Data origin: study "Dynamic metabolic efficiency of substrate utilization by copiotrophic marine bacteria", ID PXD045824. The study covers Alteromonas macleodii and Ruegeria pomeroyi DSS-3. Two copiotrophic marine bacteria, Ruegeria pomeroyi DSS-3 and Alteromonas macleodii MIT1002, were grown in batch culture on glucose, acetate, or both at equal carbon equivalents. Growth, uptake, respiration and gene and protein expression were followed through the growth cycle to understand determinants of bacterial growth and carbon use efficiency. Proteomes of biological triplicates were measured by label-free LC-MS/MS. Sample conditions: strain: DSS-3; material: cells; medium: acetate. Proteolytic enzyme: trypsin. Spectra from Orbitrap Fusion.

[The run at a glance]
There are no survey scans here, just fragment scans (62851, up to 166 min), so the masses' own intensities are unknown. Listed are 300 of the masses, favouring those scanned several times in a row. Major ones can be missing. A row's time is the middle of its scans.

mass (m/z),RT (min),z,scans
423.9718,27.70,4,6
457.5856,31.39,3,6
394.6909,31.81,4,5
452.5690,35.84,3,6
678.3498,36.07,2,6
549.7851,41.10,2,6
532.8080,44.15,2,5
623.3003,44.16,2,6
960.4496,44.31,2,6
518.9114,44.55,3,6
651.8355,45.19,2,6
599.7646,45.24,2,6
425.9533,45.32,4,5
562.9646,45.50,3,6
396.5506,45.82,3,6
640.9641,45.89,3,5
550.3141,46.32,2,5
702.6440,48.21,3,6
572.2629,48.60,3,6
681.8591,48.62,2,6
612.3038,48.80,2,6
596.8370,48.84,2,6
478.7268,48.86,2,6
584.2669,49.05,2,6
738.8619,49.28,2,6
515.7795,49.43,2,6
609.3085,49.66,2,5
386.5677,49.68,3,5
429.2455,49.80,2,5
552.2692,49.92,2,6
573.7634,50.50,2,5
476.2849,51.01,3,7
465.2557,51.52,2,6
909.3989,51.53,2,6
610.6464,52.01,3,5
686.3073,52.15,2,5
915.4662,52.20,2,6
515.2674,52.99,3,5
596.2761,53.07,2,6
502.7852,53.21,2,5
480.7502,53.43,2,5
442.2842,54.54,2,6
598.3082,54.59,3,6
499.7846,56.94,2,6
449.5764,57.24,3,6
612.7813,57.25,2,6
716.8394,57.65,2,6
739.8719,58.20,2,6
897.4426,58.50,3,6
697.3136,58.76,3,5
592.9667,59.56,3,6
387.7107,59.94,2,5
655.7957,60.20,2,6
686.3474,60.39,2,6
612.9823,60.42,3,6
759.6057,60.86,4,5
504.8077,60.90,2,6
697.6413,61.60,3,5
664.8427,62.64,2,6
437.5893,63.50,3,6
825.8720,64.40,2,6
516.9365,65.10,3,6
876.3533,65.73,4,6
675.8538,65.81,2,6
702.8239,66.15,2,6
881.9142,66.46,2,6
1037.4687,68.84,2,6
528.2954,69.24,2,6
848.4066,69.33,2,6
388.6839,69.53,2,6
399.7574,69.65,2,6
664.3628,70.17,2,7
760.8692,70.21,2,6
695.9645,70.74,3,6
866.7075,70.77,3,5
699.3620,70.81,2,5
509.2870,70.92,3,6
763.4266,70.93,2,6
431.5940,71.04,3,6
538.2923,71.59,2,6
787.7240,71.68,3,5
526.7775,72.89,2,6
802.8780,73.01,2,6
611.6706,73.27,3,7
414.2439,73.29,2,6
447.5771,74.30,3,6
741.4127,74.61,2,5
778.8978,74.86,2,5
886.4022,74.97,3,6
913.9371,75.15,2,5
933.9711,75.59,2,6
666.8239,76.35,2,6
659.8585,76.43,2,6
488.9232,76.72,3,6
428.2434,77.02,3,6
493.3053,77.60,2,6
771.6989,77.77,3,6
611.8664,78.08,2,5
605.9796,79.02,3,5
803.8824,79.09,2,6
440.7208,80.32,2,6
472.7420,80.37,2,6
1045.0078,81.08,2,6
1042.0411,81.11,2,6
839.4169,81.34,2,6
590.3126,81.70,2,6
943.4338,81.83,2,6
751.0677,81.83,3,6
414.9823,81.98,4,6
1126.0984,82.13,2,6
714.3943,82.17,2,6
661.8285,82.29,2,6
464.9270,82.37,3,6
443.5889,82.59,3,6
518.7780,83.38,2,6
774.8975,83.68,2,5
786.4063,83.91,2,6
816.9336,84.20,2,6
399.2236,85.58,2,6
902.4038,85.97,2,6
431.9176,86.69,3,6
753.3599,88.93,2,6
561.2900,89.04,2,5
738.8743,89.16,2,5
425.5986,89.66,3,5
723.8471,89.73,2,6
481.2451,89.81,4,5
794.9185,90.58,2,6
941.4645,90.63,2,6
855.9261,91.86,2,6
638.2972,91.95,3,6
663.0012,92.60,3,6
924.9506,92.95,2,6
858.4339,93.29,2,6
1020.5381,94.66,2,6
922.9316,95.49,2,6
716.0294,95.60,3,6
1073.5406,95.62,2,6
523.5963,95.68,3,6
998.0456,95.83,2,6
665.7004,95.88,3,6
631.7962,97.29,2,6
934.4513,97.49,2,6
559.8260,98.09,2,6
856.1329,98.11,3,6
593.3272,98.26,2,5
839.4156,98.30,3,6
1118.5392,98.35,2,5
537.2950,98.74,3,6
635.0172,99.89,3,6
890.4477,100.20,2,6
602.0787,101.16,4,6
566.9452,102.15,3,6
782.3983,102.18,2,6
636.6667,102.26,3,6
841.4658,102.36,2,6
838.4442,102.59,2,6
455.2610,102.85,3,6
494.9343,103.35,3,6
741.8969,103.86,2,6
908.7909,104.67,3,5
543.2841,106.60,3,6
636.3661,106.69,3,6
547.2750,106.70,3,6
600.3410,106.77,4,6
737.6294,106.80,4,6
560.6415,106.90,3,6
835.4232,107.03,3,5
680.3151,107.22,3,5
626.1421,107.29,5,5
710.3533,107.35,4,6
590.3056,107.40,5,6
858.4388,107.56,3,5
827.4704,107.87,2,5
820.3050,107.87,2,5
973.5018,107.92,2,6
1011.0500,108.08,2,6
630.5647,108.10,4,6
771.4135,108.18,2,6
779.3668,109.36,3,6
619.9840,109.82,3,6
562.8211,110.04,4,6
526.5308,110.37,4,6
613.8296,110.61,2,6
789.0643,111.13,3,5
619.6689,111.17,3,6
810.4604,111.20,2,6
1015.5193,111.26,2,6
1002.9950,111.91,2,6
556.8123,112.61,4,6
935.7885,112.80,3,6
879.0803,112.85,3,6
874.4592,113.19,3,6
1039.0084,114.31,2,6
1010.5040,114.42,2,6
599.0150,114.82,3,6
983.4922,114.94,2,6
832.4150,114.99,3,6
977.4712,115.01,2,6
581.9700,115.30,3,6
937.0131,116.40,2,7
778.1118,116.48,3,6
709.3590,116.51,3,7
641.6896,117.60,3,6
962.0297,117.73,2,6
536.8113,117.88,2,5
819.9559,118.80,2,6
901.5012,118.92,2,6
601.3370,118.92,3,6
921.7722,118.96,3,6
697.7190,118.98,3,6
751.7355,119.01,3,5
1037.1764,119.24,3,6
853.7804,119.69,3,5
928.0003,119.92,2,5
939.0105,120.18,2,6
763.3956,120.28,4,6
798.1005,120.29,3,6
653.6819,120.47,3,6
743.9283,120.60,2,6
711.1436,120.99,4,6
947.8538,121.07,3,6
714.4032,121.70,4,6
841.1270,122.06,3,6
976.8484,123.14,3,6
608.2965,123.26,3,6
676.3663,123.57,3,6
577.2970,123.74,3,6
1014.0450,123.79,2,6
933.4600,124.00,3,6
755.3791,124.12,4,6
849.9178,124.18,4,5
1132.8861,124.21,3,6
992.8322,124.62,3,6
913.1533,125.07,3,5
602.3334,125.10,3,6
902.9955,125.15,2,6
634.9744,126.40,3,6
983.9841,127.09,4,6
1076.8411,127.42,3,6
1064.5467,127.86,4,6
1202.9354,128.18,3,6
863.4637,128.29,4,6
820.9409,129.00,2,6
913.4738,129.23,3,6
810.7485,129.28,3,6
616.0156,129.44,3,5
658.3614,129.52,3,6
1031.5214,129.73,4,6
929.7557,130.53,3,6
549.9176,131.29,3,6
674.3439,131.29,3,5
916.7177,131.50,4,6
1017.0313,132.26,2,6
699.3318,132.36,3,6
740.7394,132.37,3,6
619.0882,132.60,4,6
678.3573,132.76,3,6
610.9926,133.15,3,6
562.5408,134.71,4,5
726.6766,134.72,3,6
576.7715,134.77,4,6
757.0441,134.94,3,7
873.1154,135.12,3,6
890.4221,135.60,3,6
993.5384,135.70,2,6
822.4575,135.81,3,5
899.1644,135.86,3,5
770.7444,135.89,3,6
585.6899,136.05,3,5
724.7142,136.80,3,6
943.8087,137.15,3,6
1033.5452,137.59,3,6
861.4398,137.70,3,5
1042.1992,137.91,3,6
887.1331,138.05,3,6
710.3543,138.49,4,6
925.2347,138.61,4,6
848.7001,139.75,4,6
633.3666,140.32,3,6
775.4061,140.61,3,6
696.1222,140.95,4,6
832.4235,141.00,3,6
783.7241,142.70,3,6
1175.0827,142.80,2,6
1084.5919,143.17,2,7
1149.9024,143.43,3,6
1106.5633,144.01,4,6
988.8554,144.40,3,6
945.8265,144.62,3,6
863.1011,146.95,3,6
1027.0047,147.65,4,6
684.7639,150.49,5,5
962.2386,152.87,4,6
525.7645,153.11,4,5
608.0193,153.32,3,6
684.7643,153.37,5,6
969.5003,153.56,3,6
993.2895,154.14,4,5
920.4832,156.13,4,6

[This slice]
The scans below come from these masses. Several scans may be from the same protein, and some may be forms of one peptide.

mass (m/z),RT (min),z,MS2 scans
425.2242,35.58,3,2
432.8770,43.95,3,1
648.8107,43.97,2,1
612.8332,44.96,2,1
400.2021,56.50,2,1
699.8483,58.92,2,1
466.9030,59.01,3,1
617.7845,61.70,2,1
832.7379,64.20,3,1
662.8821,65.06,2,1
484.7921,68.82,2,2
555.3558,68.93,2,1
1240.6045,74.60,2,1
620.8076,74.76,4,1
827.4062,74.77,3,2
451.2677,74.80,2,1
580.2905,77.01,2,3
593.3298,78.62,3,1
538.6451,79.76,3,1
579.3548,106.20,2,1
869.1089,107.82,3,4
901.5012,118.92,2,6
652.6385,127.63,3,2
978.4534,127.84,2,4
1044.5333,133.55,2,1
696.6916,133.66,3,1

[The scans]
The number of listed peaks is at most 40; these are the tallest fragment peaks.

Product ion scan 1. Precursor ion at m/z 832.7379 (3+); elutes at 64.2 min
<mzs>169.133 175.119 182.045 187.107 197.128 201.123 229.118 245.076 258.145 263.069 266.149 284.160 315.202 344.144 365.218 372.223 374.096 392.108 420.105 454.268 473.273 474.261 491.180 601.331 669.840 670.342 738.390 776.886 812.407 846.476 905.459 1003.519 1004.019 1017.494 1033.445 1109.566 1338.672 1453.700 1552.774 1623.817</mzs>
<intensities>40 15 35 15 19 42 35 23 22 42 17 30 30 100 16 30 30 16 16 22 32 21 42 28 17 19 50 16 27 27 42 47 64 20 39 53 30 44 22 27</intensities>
ID: VEDM(ox)PVSVAVDTQGNSIHQTGPAK
Estimated probability: 99%
From: Fumarate hydratase class I (SPO1498, Q5LTB6)
Interpreted peaks: 315.20 y3, 372.22 y4, 473.27 y5, 601.33 y6, 738.39 y7, 1109.57 y11, 1338.67 y13, 669.84 y13++, 1453.70 y14, 1552.77 y15, 776.89 y15++, 1623.82 y16, 812.41 y16++, 905.46 y18++, 1003.52 y20++, 229.12 b2, 344.14 b3, 491.18 b4, 201.12 a2, 169.13 internal PV-CO, 187.11 internal VS, 197.13 internal PV, 245.08 internal ED, 258.15 internal SVA, 263.07 internal DM(ox), 266.15 internal PVS-H2O, 284.16 internal PVS, 454.27 internal PVSVA, 670.34 y13++ M+1, 1004.02 y20++ M+1

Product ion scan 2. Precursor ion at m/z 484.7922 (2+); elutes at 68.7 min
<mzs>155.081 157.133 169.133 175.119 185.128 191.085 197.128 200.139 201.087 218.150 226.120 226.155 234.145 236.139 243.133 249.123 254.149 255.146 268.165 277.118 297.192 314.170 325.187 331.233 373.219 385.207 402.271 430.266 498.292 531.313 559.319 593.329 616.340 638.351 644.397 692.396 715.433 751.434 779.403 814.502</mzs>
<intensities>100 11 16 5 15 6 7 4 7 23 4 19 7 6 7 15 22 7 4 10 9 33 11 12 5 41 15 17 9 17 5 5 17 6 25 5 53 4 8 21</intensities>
ID: GPVAIEAIAK
Estimated probability: 99%
From: Fumarate hydratase class I (SPO1498, Q5LTB6)
Interpreted peaks: 218.15 y2, 331.23 y3, 402.27 y4, 531.31 y5, 644.40 y6, 715.43 y7, 814.50 y8, 155.08 b2, 254.15 b3, 325.19 b4, 638.35 b7, 751.43 b8, 200.14 y2-H2O, 236.14 b3-H2O, 226.16 a3, 297.19 a4, 157.13 internal AI-CO, 169.13 internal PV-CO, 185.13 internal AI, 197.13 internal PV, 201.09 internal EA, 243.13 internal IE, 268.17 internal PVA, 314.17 internal AIE, 385.21 internal AIEA
Another precursor seems to contribute: SASDAGALYGSVTPR, charge 3, m/z 484.58; its peaks: 175.12 y1, 373.22 y3, 559.32 y5, 616.34 y6, 779.40 y7

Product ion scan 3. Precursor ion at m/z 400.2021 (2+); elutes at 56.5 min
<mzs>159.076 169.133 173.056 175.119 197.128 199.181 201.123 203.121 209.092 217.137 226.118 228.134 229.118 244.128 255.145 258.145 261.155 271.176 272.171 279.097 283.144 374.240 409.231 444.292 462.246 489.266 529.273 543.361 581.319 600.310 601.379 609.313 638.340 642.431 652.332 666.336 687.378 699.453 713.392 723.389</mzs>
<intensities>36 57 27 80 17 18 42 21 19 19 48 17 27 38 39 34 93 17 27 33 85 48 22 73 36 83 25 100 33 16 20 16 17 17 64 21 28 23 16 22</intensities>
ID: no confident match

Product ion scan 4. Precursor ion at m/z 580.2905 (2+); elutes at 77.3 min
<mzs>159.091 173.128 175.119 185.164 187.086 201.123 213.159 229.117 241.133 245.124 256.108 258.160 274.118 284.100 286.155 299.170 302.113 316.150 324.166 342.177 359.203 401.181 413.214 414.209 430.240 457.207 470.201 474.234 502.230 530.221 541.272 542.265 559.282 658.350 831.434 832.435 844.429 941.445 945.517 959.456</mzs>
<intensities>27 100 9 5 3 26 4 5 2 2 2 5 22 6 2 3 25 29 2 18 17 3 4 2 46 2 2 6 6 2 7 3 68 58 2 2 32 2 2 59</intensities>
ID: SIDWVEAPSR
Estimated probability: 99%
From: Propionate--CoA ligase (prpE, Q5LPB4)
Interpreted peaks: 175.12 y1, 359.20 y3, 430.24 y4, 559.28 y5, 658.35 y6, 844.43 y7, 959.46 y8, 201.12 b2, 316.15 b3, 502.23 b4, 245.12 y2-NH3, 342.18 y3-NH3, 413.21 y4-NH3, 541.27 y5-H2O, 414.21 y7-NH3++, 941.45 y8-H2O, 173.13 a2, 474.23 a4, 229.12 internal ID, 258.16 internal WV-CO, 274.12 internal DW-CO, 286.16 internal WV, 302.11 internal DW, 401.18 internal DWV, 530.22 internal DWVE, 159.09 immonium W

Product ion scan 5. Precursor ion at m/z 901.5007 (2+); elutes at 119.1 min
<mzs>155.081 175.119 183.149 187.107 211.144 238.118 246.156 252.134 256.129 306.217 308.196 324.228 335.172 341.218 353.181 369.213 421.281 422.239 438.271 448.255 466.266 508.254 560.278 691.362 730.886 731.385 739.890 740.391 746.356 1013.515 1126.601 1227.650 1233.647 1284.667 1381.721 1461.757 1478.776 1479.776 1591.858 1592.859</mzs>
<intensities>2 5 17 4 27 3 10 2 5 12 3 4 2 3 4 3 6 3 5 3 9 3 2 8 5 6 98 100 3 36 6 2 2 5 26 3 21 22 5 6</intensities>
ID: LPLPPGTLPGLWNAEAR
Estimated probability: 99%
From: Propionate--CoA ligase (prpE, Q5LPB4)
Interpreted peaks: 175.12 y1, 246.16 y2, 560.28 y5, 746.36 y6, 1013.52 y9, 1126.60 y10, 1227.65 y11, 1284.67 y12, 1381.72 y13, 691.36 y13++, 1478.78 y14, 739.89 y14++, 1591.86 y15, 211.14 b2, 324.23 b3, 421.28 b4, 1461.76 y14-NH3, 730.89 y14-H2O++, 306.22 b3-H2O, 183.15 a2, 155.08 internal PG, 238.12 internal PGT-H2O, 252.13 internal PPG, 256.13 internal PGT, 308.20 internal PLP, 353.18 internal PPGT, 369.21 internal PGTL, 466.27 internal PPGTL, 731.39 y14-H2O++ M+1, 740.39 y14++ M+1, 1479.78 y14 M+1, 1592.86 y15 M+1

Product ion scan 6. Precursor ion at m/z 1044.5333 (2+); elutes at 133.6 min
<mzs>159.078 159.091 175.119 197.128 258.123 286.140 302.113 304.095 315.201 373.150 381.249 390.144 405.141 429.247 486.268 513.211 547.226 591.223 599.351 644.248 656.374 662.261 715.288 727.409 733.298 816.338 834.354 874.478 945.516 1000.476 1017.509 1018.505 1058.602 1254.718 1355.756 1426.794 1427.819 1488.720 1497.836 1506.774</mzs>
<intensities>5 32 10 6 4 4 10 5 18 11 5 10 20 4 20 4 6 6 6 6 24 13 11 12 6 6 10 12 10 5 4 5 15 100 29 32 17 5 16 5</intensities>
ID: TGMDWAATPVLAFAGIGNPAK
Estimated probability: 99%
From: Tetraacyldisaccharide 4'-kinase (lpxK, Q5LMW7)
Interpreted peaks: 315.20 y3, 429.25 y4, 486.27 y5, 599.35 y6, 656.37 y7, 727.41 y8, 874.48 y9, 945.52 y10, 1058.60 y11, 1254.72 y13, 1355.76 y14, 1426.79 y15, 1497.84 y16, 159.08 b2, 405.14 b4, 591.22 b5, 662.26 b6, 733.30 b7, 834.35 b8, 644.25 b6-H2O, 715.29 b7-H2O, 816.34 b8-H2O, 197.13 internal PV, 258.12 internal WA, 302.11 internal DW, 304.10 internal GMD, 373.15 internal DWA, 381.25 internal PVLA, 159.09 immonium W

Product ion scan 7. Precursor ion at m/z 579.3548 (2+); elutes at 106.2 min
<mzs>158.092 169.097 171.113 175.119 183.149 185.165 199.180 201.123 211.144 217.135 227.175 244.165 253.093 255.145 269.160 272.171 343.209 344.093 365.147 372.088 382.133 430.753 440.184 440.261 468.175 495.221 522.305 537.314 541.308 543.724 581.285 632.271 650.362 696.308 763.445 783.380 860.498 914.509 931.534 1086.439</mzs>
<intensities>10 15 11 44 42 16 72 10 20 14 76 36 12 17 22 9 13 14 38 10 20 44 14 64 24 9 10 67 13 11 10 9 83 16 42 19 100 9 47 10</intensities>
ID: LLAPLGALYAR
Estimated probability: 99%
From: Tetraacyldisaccharide 4'-kinase (lpxK, Q5LMW7)
Interpreted peaks: 175.12 y1, 522.31 y4, 650.36 y6, 763.45 y7, 860.50 y8, 430.75 y8++, 931.53 y9, 227.18 b2, 158.09 y1-NH3, 914.51 y9-NH3, 199.18 a2, 169.10 internal AP, 171.11 internal LG, 183.15 internal PL-CO, 211.14 internal PL

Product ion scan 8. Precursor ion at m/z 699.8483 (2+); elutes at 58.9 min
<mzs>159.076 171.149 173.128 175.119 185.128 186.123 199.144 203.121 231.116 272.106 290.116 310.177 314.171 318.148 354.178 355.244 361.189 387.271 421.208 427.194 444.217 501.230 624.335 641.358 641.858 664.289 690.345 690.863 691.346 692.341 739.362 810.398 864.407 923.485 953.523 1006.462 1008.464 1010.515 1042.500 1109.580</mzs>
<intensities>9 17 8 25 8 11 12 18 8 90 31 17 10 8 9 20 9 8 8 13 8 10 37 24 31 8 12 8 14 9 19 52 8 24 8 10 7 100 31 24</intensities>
ID: GTMVSIADGKEYK
Estimated probability: 99%
From: Propionate--CoA ligase (prpE, Q5LPB4)
Interpreted peaks: 310.18 y2, 624.34 y5, 739.36 y6, 810.40 y7, 923.49 y8, 1010.52 y9, 1109.58 y10, 159.08 b2, 290.12 b3, 421.21 y3-H2O, 272.11 b3-H2O, 185.13 internal IA, 186.12 internal GK, 203.12 internal MV-CO, 231.12 internal MV, 318.15 internal MVS

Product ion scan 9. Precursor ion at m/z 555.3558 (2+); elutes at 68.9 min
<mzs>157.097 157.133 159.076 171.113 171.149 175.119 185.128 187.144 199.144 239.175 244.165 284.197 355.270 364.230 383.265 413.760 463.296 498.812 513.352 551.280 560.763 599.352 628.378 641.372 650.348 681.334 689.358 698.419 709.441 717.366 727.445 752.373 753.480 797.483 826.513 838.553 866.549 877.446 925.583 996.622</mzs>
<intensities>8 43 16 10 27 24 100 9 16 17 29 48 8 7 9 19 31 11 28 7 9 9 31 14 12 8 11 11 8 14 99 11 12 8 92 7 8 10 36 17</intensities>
ID: LAVVVDRLPK
Estimated probability: 99%
From: Propionate--CoA ligase (prpE, Q5LPB4)
Interpreted peaks: 244.17 y2, 513.35 y4, 628.38 y5, 727.45 y6, 364.23 y6++, 826.51 y7, 413.76 y7++, 925.58 y8, 463.30 y8++, 996.62 y9, 498.81 y9++, 185.13 b2, 284.20 b3, 383.27 b4, 866.55 b8, 709.44 y6-H2O, 157.13 a2, 355.27 a4, 838.55 a8, 171.11 internal AV, 171.15 internal VV-CO, 199.14 internal VV

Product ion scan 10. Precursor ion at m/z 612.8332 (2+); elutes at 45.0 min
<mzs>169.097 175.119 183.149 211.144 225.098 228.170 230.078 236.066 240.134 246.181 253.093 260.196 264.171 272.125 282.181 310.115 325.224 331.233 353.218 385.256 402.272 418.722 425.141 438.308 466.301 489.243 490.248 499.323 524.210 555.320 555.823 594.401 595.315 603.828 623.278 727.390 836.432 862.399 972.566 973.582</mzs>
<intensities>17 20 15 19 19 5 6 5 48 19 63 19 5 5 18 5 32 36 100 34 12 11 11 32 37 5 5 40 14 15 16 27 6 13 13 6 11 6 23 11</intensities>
ID: DHGDVVKEVVK
Estimated probability: 99%
From: Propionate--CoA ligase (prpE, Q5LPB4)
Interpreted peaks: 246.18 y2, 972.57 y9, 555.32 y10++, 253.09 b2, 310.12 b3, 425.14 b4, 524.21 b5, 623.28 b6, 490.25 b9++, 228.17 y2-H2O, 862.40 b8-H2O, 225.10 a2, 603.83 precursor-H2O++, 272.13 internal GDV, 555.82 y10++ M+1

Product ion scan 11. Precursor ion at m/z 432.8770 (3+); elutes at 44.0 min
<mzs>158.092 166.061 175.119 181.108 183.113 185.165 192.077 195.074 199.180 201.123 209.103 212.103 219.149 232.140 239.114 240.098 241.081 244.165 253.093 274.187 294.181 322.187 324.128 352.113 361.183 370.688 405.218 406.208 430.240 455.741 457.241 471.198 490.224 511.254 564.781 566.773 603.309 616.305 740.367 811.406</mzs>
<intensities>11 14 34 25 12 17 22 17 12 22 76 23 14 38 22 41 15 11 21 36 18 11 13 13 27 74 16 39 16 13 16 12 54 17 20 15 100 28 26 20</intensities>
ID: EQEVAHLEEGR
Estimated probability: 99%
From: Propionate--CoA ligase (prpE, Q5LPB4)
Interpreted peaks: 175.12 y1, 232.14 y2, 361.18 y3, 490.22 y4, 603.31 y5, 740.37 y6, 370.69 y6++, 811.41 y7, 406.21 y7++, 455.74 y8++, 158.09 y1-NH3, 511.25 y9-H2O++, 240.10 b2-H2O, 241.08 b2-NH3, 181.11 internal AH-CO, 209.10 internal AH, 322.19 internal AHL

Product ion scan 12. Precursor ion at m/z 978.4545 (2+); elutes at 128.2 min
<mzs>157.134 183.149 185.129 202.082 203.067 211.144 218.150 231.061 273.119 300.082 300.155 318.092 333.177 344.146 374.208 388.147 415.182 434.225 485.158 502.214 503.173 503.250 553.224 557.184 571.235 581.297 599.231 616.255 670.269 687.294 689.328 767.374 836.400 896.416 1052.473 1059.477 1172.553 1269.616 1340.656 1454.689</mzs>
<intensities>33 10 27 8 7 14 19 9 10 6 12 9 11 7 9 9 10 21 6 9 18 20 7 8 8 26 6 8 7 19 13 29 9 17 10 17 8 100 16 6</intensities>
ID: ALDDSNAPLYEWFTDAK
Estimated probability: 99%
From: Propionate--CoA ligase (prpE, Q5LPB4)
Interpreted peaks: 218.15 y2, 333.18 y3, 434.23 y4, 581.30 y5, 767.37 y6, 896.42 y7, 1059.48 y8, 1172.55 y9, 1269.62 y10, 1340.66 y11, 1454.69 y12, 185.13 b2, 300.16 b3, 415.18 b4, 502.21 b5, 616.26 b6, 687.29 b7, 599.23 b6-NH3, 670.27 b7-NH3, 157.13 a2, 183.15 internal PL-CO, 202.08 internal SN, 203.07 internal DS, 211.14 internal PL, 231.06 internal DD, 273.12 internal SNA, 300.08 internal DDS-H2O, 318.09 internal DDS, 344.15 internal LDD, 374.21 internal PLY, 388.15 internal DSNA, 503.25 internal PLYE, 689.33 internal PLYEW, 836.40 internal PLYEWF

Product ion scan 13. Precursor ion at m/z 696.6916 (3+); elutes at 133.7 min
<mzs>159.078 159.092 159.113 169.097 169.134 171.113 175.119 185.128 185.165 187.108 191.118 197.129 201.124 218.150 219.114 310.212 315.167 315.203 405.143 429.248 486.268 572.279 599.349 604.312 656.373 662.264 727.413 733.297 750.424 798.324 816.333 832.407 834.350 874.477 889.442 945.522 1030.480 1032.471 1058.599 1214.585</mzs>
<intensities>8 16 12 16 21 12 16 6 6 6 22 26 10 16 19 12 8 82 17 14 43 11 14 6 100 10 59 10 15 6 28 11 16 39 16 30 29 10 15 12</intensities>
Same neutral mass as scan 6, at another charge and at about the same time. Recurring here: scan 6's y4, y5, y6, y7, y8, y9, y10 and y11.
ID: TGMDWAATPVLAFAGIGNPAK
Estimated probability: 99%
From: Tetraacyldisaccharide 4'-kinase (lpxK, Q5LMW7)
Interpreted peaks: 218.15 y2, 315.20 y3, 429.25 y4, 486.27 y5, 599.35 y6, 656.37 y7, 727.41 y8, 874.48 y9, 945.52 y10, 1058.60 y11, 159.08 b2, 405.14 b4, 662.26 b6, 733.30 b7, 834.35 b8, 1030.48 b10, 1214.59 b12, 201.12 y2-NH3, 816.33 b8-H2O, 169.10 internal PA, 169.13 internal PV-CO, 171.11 internal GI, 185.13 internal LA, 191.12 internal AF-CO, 197.13 internal PV, 219.11 internal AF, 310.21 internal PVL, 159.09 immonium W

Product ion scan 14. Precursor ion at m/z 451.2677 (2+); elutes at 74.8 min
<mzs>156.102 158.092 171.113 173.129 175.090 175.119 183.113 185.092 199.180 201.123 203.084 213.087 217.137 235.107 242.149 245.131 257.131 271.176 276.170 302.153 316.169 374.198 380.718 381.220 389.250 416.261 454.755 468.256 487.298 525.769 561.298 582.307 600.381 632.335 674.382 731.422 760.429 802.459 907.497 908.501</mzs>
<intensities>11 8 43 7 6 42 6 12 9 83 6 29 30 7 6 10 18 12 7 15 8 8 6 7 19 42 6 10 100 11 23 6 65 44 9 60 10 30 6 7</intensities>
ID: VAMLAGALR
Estimated probability: 99%
From: Propionate--CoA ligase (prpE, Q5LPB4)
Interpreted peaks: 175.12 y1, 416.26 y4, 487.30 y5, 600.38 y6, 731.42 y7, 802.46 y8, 171.11 b2, 302.15 b3, 158.09 y1-NH3, 271.18 y2-NH3, 175.09 internal AM-CO, 203.08 internal AM, 217.14 internal ML-CO, 242.15 internal LAG, 245.13 internal ML, 316.17 internal AML
Another precursor seems to contribute: DIPDFKAGDTIR, charge 3, m/z 449.90; its peaks: 389.25 y3, 561.30 y5, 632.34 y6, 760.43 y7, 907.50 y8

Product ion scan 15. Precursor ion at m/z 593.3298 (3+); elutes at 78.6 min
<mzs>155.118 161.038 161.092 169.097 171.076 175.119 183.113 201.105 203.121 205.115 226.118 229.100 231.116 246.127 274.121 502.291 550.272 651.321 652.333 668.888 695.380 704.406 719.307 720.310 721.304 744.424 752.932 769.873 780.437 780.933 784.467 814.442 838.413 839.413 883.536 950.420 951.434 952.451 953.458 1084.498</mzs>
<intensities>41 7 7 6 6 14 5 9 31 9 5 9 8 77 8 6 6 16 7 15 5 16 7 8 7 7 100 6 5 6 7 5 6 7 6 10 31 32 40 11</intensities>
ID: C(cam)IPAGPLREPVATGLAR
Estimated probability: 90%
From: Tetraacyldisaccharide 4'-kinase (lpxK, Q5LMW7)
Interpreted peaks: 175.12 y1, 784.47 y8, 668.89 y13++, 704.41 y14++, 752.93 y15++, 502.29 y15+++, 274.12 b2, 744.42 y15-NH3++, 246.13 a2, 226.12 internal PAG

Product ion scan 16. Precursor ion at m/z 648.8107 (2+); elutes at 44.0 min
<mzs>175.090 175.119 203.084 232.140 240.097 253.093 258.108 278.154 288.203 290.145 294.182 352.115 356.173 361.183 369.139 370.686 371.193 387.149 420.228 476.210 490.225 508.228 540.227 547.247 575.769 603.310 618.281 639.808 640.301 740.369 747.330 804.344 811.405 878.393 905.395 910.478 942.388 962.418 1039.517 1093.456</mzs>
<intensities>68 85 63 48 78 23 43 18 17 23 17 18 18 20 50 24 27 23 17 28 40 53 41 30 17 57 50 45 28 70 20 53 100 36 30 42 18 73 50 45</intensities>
Same neutral mass as scan 11, at another charge and at about the same time. The peaks in common include scan 11's y1, y2, y3, y4, y5, y6, y6++ and y7.
ID: EQEVAHLEEGR
Estimated probability: 99%
From: Propionate--CoA ligase (prpE, Q5LPB4)
Interpreted peaks: 175.12 y1, 232.14 y2, 361.18 y3, 490.23 y4, 603.31 y5, 740.37 y6, 370.69 y6++, 811.41 y7, 910.48 y8, 1039.52 y9, 258.11 b2, 387.15 b3, 240.10 b2-H2O, 369.14 b3-H2O, 540.23 b5-NH3, 639.81 precursor-H2O++, 640.30 precursor-NH3++
Another precursor seems to contribute: AMMGTGEAAGEDR, charge 2, m/z 648.27; its peaks: 203.08 b2, 290.15 y2, 476.21 y4, 547.25 y5, 618.28 y6, 747.33 y7, 804.34 y8, 905.40 y9, 962.42 y10, 1093.46 y11

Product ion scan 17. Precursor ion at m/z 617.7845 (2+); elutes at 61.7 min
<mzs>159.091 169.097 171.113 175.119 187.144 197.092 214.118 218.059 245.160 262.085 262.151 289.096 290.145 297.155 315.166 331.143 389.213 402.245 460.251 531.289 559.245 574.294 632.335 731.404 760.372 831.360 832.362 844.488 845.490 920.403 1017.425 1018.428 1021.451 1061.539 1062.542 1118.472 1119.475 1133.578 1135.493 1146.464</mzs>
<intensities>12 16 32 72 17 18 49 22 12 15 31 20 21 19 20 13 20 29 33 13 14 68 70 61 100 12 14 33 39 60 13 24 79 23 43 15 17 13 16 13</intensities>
ID: VNTC(cam)WNAVDR
Estimated probability: 99%
From: Propionate--CoA ligase (prpE, Q5LPB4)
Interpreted peaks: 175.12 y1, 290.15 y2, 389.21 y3, 460.25 y4, 574.29 y5, 760.37 y6, 920.40 y7, 1021.45 y8, 1135.49 y9, 214.12 b2, 315.17 b3, 1118.47 y9-NH3, 559.25 y9-H2O++, 197.09 b2-NH3, 297.16 b3-H2O, 262.09 internal TC(cam), 159.09 immonium W, 1119.48 y9-NH3 M+1
Another precursor seems to contribute: VAGC(cam)LVTEGVAR, charge 2, m/z 616.32; its peaks: 171.11 b2, 402.25 y4, 531.29 y5, 632.34 y6, 731.40 y7, 844.49 y8, 1061.54 y10

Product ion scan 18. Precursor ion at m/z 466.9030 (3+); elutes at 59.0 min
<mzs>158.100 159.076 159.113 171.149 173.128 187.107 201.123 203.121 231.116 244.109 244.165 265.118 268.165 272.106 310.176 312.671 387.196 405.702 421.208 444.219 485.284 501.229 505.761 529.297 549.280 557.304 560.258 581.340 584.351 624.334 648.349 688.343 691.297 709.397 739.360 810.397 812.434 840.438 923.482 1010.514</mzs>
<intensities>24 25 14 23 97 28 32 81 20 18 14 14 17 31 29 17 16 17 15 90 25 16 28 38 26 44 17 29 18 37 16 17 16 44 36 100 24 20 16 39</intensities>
The same neutral mass as scan 8, at another charge and at about the same time. Shared peaks include that scan's b2, y2, y5, y6, y7, y8 and y9.
ID: GTMVSIADGKEYK
Estimated probability: 99%
From: Propionate--CoA ligase (prpE, Q5LPB4)
Interpreted peaks: 310.18 y2, 624.33 y5, 312.67 y5++, 739.36 y6, 810.40 y7, 405.70 y7++, 923.48 y8, 1010.51 y9, 505.76 y9++, 159.08 b2, 421.21 y3-H2O, 272.11 b3-H2O
Another precursor seems to contribute: VVRPEQMIGPRD, charge 3, m/z 466.25; its peaks: 387.20 y3, 444.22 y4, 557.30 y5, 581.34 b5, 688.34 y6, 709.40 b6, 840.44 b7

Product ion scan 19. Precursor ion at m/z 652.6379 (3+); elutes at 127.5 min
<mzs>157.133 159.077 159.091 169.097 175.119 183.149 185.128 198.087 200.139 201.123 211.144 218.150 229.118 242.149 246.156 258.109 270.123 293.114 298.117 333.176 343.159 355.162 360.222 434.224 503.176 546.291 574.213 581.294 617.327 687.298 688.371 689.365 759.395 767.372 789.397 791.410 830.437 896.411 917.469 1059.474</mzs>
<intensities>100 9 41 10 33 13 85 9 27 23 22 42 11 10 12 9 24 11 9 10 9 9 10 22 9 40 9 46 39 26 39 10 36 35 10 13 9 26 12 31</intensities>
The same neutral mass as scan 12, in a different charge state. The peaks in common include scan 12's b7, y2, y3, y4, y5, y6, y7 and y8.
ID: ALDDSNAPLYEWFTDAK
Estimated probability: 99%
From: Propionate--CoA ligase (prpE, Q5LPB4)
Interpreted peaks: 218.15 y2, 333.18 y3, 434.22 y4, 581.29 y5, 767.37 y6, 896.41 y7, 1059.47 y8, 185.13 b2, 687.30 b7, 200.14 y2-H2O, 201.12 y2-NH3, 157.13 a2, 169.10 internal AP, 183.15 internal PL-CO, 211.14 internal PL, 229.12 internal LD, 293.11 internal YE, 159.09 immonium W
Another precursor seems to contribute: ALGDVTVLAAGASAAAAGEAAAK, charge 3, m/z 652.68; its peaks: 242.15 b3, 360.22 y4, 546.29 y6, 617.33 y7, 759.40 y9, 830.44 y10, 917.47 y11

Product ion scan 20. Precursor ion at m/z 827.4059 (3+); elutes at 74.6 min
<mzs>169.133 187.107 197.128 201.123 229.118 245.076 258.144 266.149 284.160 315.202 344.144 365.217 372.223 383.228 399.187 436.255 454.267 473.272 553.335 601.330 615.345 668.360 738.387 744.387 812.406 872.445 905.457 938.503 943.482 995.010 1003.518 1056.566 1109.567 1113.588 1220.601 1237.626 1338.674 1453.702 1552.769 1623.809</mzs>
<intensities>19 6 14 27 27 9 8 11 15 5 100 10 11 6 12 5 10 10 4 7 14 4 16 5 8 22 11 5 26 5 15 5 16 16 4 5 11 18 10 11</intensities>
Compared with scan 1, the neutral mass is about 16.00 Da lighter. Shared peaks include scan 1's y11, y13, y14, y15, y16, y16++, y18++ and y20++.
ID: VEDMPVSVAVDTQGNSIHQTGPAK
Estimated probability: 99%
From: Fumarate hydratase class I (SPO1498, Q5LTB6)
Interpreted peaks: 315.20 y3, 372.22 y4, 473.27 y5, 601.33 y6, 738.39 y7, 938.50 y9, 1109.57 y11, 1237.63 y12, 1338.67 y13, 1453.70 y14, 1552.77 y15, 1623.81 y16, 812.41 y16++, 905.46 y18++, 1003.52 y20++, 229.12 b2, 344.14 b3, 1220.60 y12-NH3, 995.01 y20-NH3++, 201.12 a2, 169.13 internal PV-CO, 187.11 internal VS, 197.13 internal PV, 245.08 internal ED, 258.14 internal SVA, 266.15 internal PVS-H2O, 284.16 internal PVS, 383.23 internal PVSV, 454.27 internal PVSVA, 553.34 internal PVSVAV

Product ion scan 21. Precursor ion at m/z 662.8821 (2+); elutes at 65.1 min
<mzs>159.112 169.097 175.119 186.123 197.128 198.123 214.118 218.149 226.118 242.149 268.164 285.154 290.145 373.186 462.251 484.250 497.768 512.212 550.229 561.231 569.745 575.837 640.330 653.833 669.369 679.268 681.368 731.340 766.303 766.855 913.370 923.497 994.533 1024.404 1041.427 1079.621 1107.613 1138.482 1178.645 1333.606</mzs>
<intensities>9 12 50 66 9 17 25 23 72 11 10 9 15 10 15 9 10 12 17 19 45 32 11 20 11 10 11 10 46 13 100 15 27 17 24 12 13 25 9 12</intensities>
Compared with scan 2, the neutral mass is about 356.18 Da heavier. Recurring here: that scan's y2. Moved by the same mass: that scan's b4 to 681.37 (b7 here), b7 to 994.53 (b10 here), b8 to 1107.61 (b11 here).
ID: AERGPVAIEAIAK
Estimated probability: 90%
From: Fumarate hydratase class I (SPO1498, Q5LTB6)
Interpreted peaks: 218.15 y2, 681.37 b7, 923.50 b9, 462.25 b9++, 994.53 b10, 497.77 b10++, 1107.61 b11, 1178.65 b12, 1079.62 a11
Another precursor seems to contribute: VSPQFSEMEDR, charge 2, m/z 662.79; its peaks: 175.12 y1, 290.15 y2, 550.23 y4, 679.27 y5, 766.30 y6, 913.37 y7, 1041.43 y8, 1138.48 y9

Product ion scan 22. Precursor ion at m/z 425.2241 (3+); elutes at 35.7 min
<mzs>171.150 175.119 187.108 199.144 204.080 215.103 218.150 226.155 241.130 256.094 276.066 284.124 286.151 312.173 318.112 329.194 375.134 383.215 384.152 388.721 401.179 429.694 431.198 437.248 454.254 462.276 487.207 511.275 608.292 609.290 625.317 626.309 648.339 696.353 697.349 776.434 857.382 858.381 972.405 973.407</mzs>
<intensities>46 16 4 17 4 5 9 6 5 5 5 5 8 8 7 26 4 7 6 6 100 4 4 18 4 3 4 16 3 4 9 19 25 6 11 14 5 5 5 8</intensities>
ID: REDPKGEMLAK
Estimated probability: 99%
From: Propionate--CoA ligase (prpE, Q5LPB4)
Interpreted peaks: 218.15 y2, 462.28 y4, 648.34 y6, 776.43 y7, 388.72 y7++, 437.25 y8++, 286.15 b2, 401.18 b3, 384.15 b3-NH3, 226.16 internal PK, 318.11 internal GEM, 431.20 internal GEML

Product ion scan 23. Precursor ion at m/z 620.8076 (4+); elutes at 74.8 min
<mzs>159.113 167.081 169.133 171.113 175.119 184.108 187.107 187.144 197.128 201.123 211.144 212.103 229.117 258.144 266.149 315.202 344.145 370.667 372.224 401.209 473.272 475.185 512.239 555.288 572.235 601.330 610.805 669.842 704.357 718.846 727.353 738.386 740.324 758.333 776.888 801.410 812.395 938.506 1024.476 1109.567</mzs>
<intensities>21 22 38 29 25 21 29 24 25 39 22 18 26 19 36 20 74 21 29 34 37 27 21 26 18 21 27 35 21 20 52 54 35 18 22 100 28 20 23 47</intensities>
The same neutral mass as scan 20, at another charge and at about the same time. Recurring here: that scan's b3, y3, y4, y5, y6, y7, y9 and y11.
ID: VEDMPVSVAVDTQGNSIHQTGPAK
Estimated probability: 99%
From: Fumarate hydratase class I (SPO1498, Q5LTB6)
Interpreted peaks: 315.20 y3, 372.22 y4, 473.27 y5, 601.33 y6, 738.39 y7, 938.51 y9, 1109.57 y11, 555.29 y11++, 669.84 y13++, 727.35 y14++, 776.89 y15++, 229.12 b2, 344.15 b3, 475.19 b4, 572.24 b5, 758.33 b7, 610.81 y12-NH3++, 718.85 y14-NH3++, 740.32 b7-H2O, 201.12 a2, 159.11 internal VS-CO, 169.13 internal PV-CO, 171.11 internal VA, 187.11 internal VS, 197.13 internal PV, 258.14 internal SVA

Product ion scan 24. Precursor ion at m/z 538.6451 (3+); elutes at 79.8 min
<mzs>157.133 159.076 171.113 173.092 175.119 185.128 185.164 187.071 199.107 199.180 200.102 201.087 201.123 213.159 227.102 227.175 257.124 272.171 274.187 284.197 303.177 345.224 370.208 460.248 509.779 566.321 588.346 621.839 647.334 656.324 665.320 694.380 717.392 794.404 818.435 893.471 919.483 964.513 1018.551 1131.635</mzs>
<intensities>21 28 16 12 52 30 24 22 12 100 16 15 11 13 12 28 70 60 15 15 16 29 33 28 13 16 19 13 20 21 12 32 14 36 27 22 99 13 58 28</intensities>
ID: LLGAQLVTTEKDAVR
Estimated probability: 99%
From: Tetraacyldisaccharide 4'-kinase (lpxK, Q5LMW7)
Interpreted peaks: 175.12 y1, 274.19 y2, 345.22 y3, 460.25 y4, 588.35 y5, 717.39 y6, 818.44 y7, 919.48 y8, 1018.55 y9, 509.78 y9++, 1131.64 y10, 566.32 y10++, 694.38 y13++, 227.18 b2, 284.20 b3, 621.84 y11-NH3++, 199.18 a2, 159.08 internal DA-CO, 171.11 internal LG, 185.16 internal LV-CO, 187.07 internal DA, 200.10 internal AQ, 201.12 internal VT, 213.16 internal LV, 257.12 internal GAQ, 370.21 internal LGAQ

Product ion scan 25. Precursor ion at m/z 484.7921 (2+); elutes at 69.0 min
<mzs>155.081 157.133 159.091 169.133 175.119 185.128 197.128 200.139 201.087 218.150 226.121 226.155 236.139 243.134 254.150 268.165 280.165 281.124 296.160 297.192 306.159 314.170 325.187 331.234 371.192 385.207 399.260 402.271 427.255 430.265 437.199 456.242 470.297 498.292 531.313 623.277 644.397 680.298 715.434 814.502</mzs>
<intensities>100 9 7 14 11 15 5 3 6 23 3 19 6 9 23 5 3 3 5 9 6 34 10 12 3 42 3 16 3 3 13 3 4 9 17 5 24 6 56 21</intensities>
The same precursor as scan 2 and at about the same time. The peaks in common include scan 2's b4, y2, y3, y4, y5, y6, y7 and y8.
ID: GPVAIEAIAK
Estimated probability: 99%
From: Fumarate hydratase class I (SPO1498, Q5LTB6)
Interpreted peaks: 218.15 y2, 331.23 y3, 402.27 y4, 531.31 y5, 644.40 y6, 715.43 y7, 814.50 y8, 155.08 b2, 254.15 b3, 325.19 b4, 200.14 y2-H2O, 236.14 b3-H2O, 226.16 a3, 297.19 a4, 157.13 internal AI-CO, 169.13 internal PV-CO, 185.13 internal AI, 197.13 internal PV, 201.09 internal EA, 243.13 internal IE, 268.17 internal PVA, 296.16 internal AIE-H2O, 314.17 internal AIE, 385.21 internal AIEA, 427.26 internal IEAI

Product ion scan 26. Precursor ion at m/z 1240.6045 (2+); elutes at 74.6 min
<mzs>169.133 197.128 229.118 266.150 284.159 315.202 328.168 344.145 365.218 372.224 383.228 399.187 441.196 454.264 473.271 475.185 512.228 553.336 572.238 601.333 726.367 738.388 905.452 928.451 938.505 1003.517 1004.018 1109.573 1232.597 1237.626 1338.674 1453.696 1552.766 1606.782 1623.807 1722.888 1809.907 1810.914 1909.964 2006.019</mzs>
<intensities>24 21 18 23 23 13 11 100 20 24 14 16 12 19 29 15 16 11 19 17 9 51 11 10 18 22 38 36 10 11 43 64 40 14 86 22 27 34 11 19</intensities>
The same neutral mass as scan 20, at another charge and at about the same time. Shared peaks include scan 20's y11, y12, y13, y14, y15, y16, y18++ and y20++.
ID: VEDMPVSVAVDTQGNSIHQTGPAK
Estimated probability: 99%
From: Fumarate hydratase class I (SPO1498, Q5LTB6)
Interpreted peaks: 315.20 y3, 372.22 y4, 473.27 y5, 601.33 y6, 738.39 y7, 938.51 y9, 1109.57 y11, 1237.63 y12, 1338.67 y13, 1453.70 y14, 1552.77 y15, 1623.81 y16, 1722.89 y17, 1809.91 y18, 905.45 y18++, 2006.02 y20, 1003.52 y20++, 229.12 b2, 344.15 b3, 475.19 b4, 572.24 b5, 928.45 b9, 1606.78 y16-NH3, 169.13 internal PV-CO, 197.13 internal PV, 266.15 internal PVS-H2O, 284.16 internal PVS, 328.17 internal MPV, 383.23 internal PVSV, 454.26 internal PVSVA, 553.34 internal PVSVAV, 1004.02 y20++ M+1, 1810.91 y18 M+1

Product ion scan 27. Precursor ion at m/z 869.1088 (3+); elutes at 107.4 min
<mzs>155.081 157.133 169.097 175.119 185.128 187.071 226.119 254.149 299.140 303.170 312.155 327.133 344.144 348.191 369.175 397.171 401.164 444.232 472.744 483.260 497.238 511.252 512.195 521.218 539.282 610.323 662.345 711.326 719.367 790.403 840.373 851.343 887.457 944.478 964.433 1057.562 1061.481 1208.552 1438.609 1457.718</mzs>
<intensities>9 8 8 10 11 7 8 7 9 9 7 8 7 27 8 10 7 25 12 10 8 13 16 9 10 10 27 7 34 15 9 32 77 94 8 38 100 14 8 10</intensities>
ID: AIYYVGPVDAVGDEVIGPAGPTTSTR
Estimated probability: 90%
From: Fumarate hydratase class I (SPO1498, Q5LTB6)
Interpreted peaks: 175.12 y1, 662.35 y6, 719.37 y7, 790.40 y8, 887.46 y9, 444.23 y9++, 944.48 y10, 472.74 y10++, 1057.56 y11, 1457.72 y15, 185.13 b2, 348.19 b3, 511.25 b4, 610.32 b5, 157.13 a2, 483.26 a4, 155.08 internal GP, 169.10 internal PA, 187.07 internal DA, 226.12 internal GPA, 254.15 internal VGP, 299.14 internal YY-CO, 312.16 internal PVD, 327.13 internal YY, 344.14 internal DEV, 369.18 internal GPVD, 401.16 internal VGDE, 539.28 internal IYYV

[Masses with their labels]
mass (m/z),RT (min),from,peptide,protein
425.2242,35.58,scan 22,REDPKGEMLAK,prpE
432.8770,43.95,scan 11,EQEVAHLEEGR,prpE
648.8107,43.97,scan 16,EQEVAHLEEGR,prpE
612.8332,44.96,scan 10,DHGDVVKEVVK,prpE
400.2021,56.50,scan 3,unassigned,-
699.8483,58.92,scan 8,GTMVSIADGKEYK,prpE
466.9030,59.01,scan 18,GTMVSIADGKEYK,prpE
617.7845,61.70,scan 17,VNTC(cam)WNAVDR,prpE
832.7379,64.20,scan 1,VEDM(ox)PVSVAVDTQGNSIHQTGPAK,Fumarate hydratase class I (Q5LTB6)
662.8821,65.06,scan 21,AERGPVAIEAIAK,Fumarate hydratase class I (Q5LTB6)
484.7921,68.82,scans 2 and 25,GPVAIEAIAK,Fumarate hydratase class I (Q5LTB6)
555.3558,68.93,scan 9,LAVVVDRLPK,prpE
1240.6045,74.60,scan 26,VEDMPVSVAVDTQGNSIHQTGPAK,Fumarate hydratase class I (Q5LTB6)
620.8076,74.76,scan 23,VEDMPVSVAVDTQGNSIHQTGPAK,Fumarate hydratase class I (Q5LTB6)
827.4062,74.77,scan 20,VEDMPVSVAVDTQGNSIHQTGPAK,Fumarate hydratase class I (Q5LTB6)
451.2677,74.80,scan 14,VAMLAGALR,prpE
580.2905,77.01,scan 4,SIDWVEAPSR,prpE
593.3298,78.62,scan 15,C(cam)IPAGPLREPVATGLAR,lpxK
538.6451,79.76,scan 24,LLGAQLVTTEKDAVR,lpxK
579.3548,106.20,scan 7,LLAPLGALYAR,lpxK
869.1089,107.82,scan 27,AIYYVGPVDAVGDEVIGPAGPTTSTR,Fumarate hydratase class I (Q5LTB6)
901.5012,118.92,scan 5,LPLPPGTLPGLWNAEAR,prpE
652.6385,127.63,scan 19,ALDDSNAPLYEWFTDAK,prpE
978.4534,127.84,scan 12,ALDDSNAPLYEWFTDAK,prpE
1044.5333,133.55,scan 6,TGMDWAATPVLAFAGIGNPAK,lpxK
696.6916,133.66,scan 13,TGMDWAATPVLAFAGIGNPAK,lpxK

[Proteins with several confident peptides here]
- Scans 1, 2, 20, 21, 23, 25, 26 and 27: 4 peptides of Fumarate hydratase class I (SPO1498, Q5LTB6). These scans cover residues 371-396, 417-429 and 470-493 of its 502 residues.
- Scans 4, 5, 8, 9, 10, 11, 12, 14, 16, 17, 18, 19 and 22: 10 peptides of Propionate--CoA ligase (prpE, Q5LPB4). These scans cover residues 24-60, 94-102, 199-209, 342-352, 445-461, 550-560, 574-583 and 592-604 of its 629 residues.
- Scans 6, 7, 13, 15 and 24: 4 peptides of Tetraacyldisaccharide 4'-kinase (lpxK, Q5LMW7). These scans cover residues 20-30, 171-187, 225-245 and 283-297 of its 333 residues.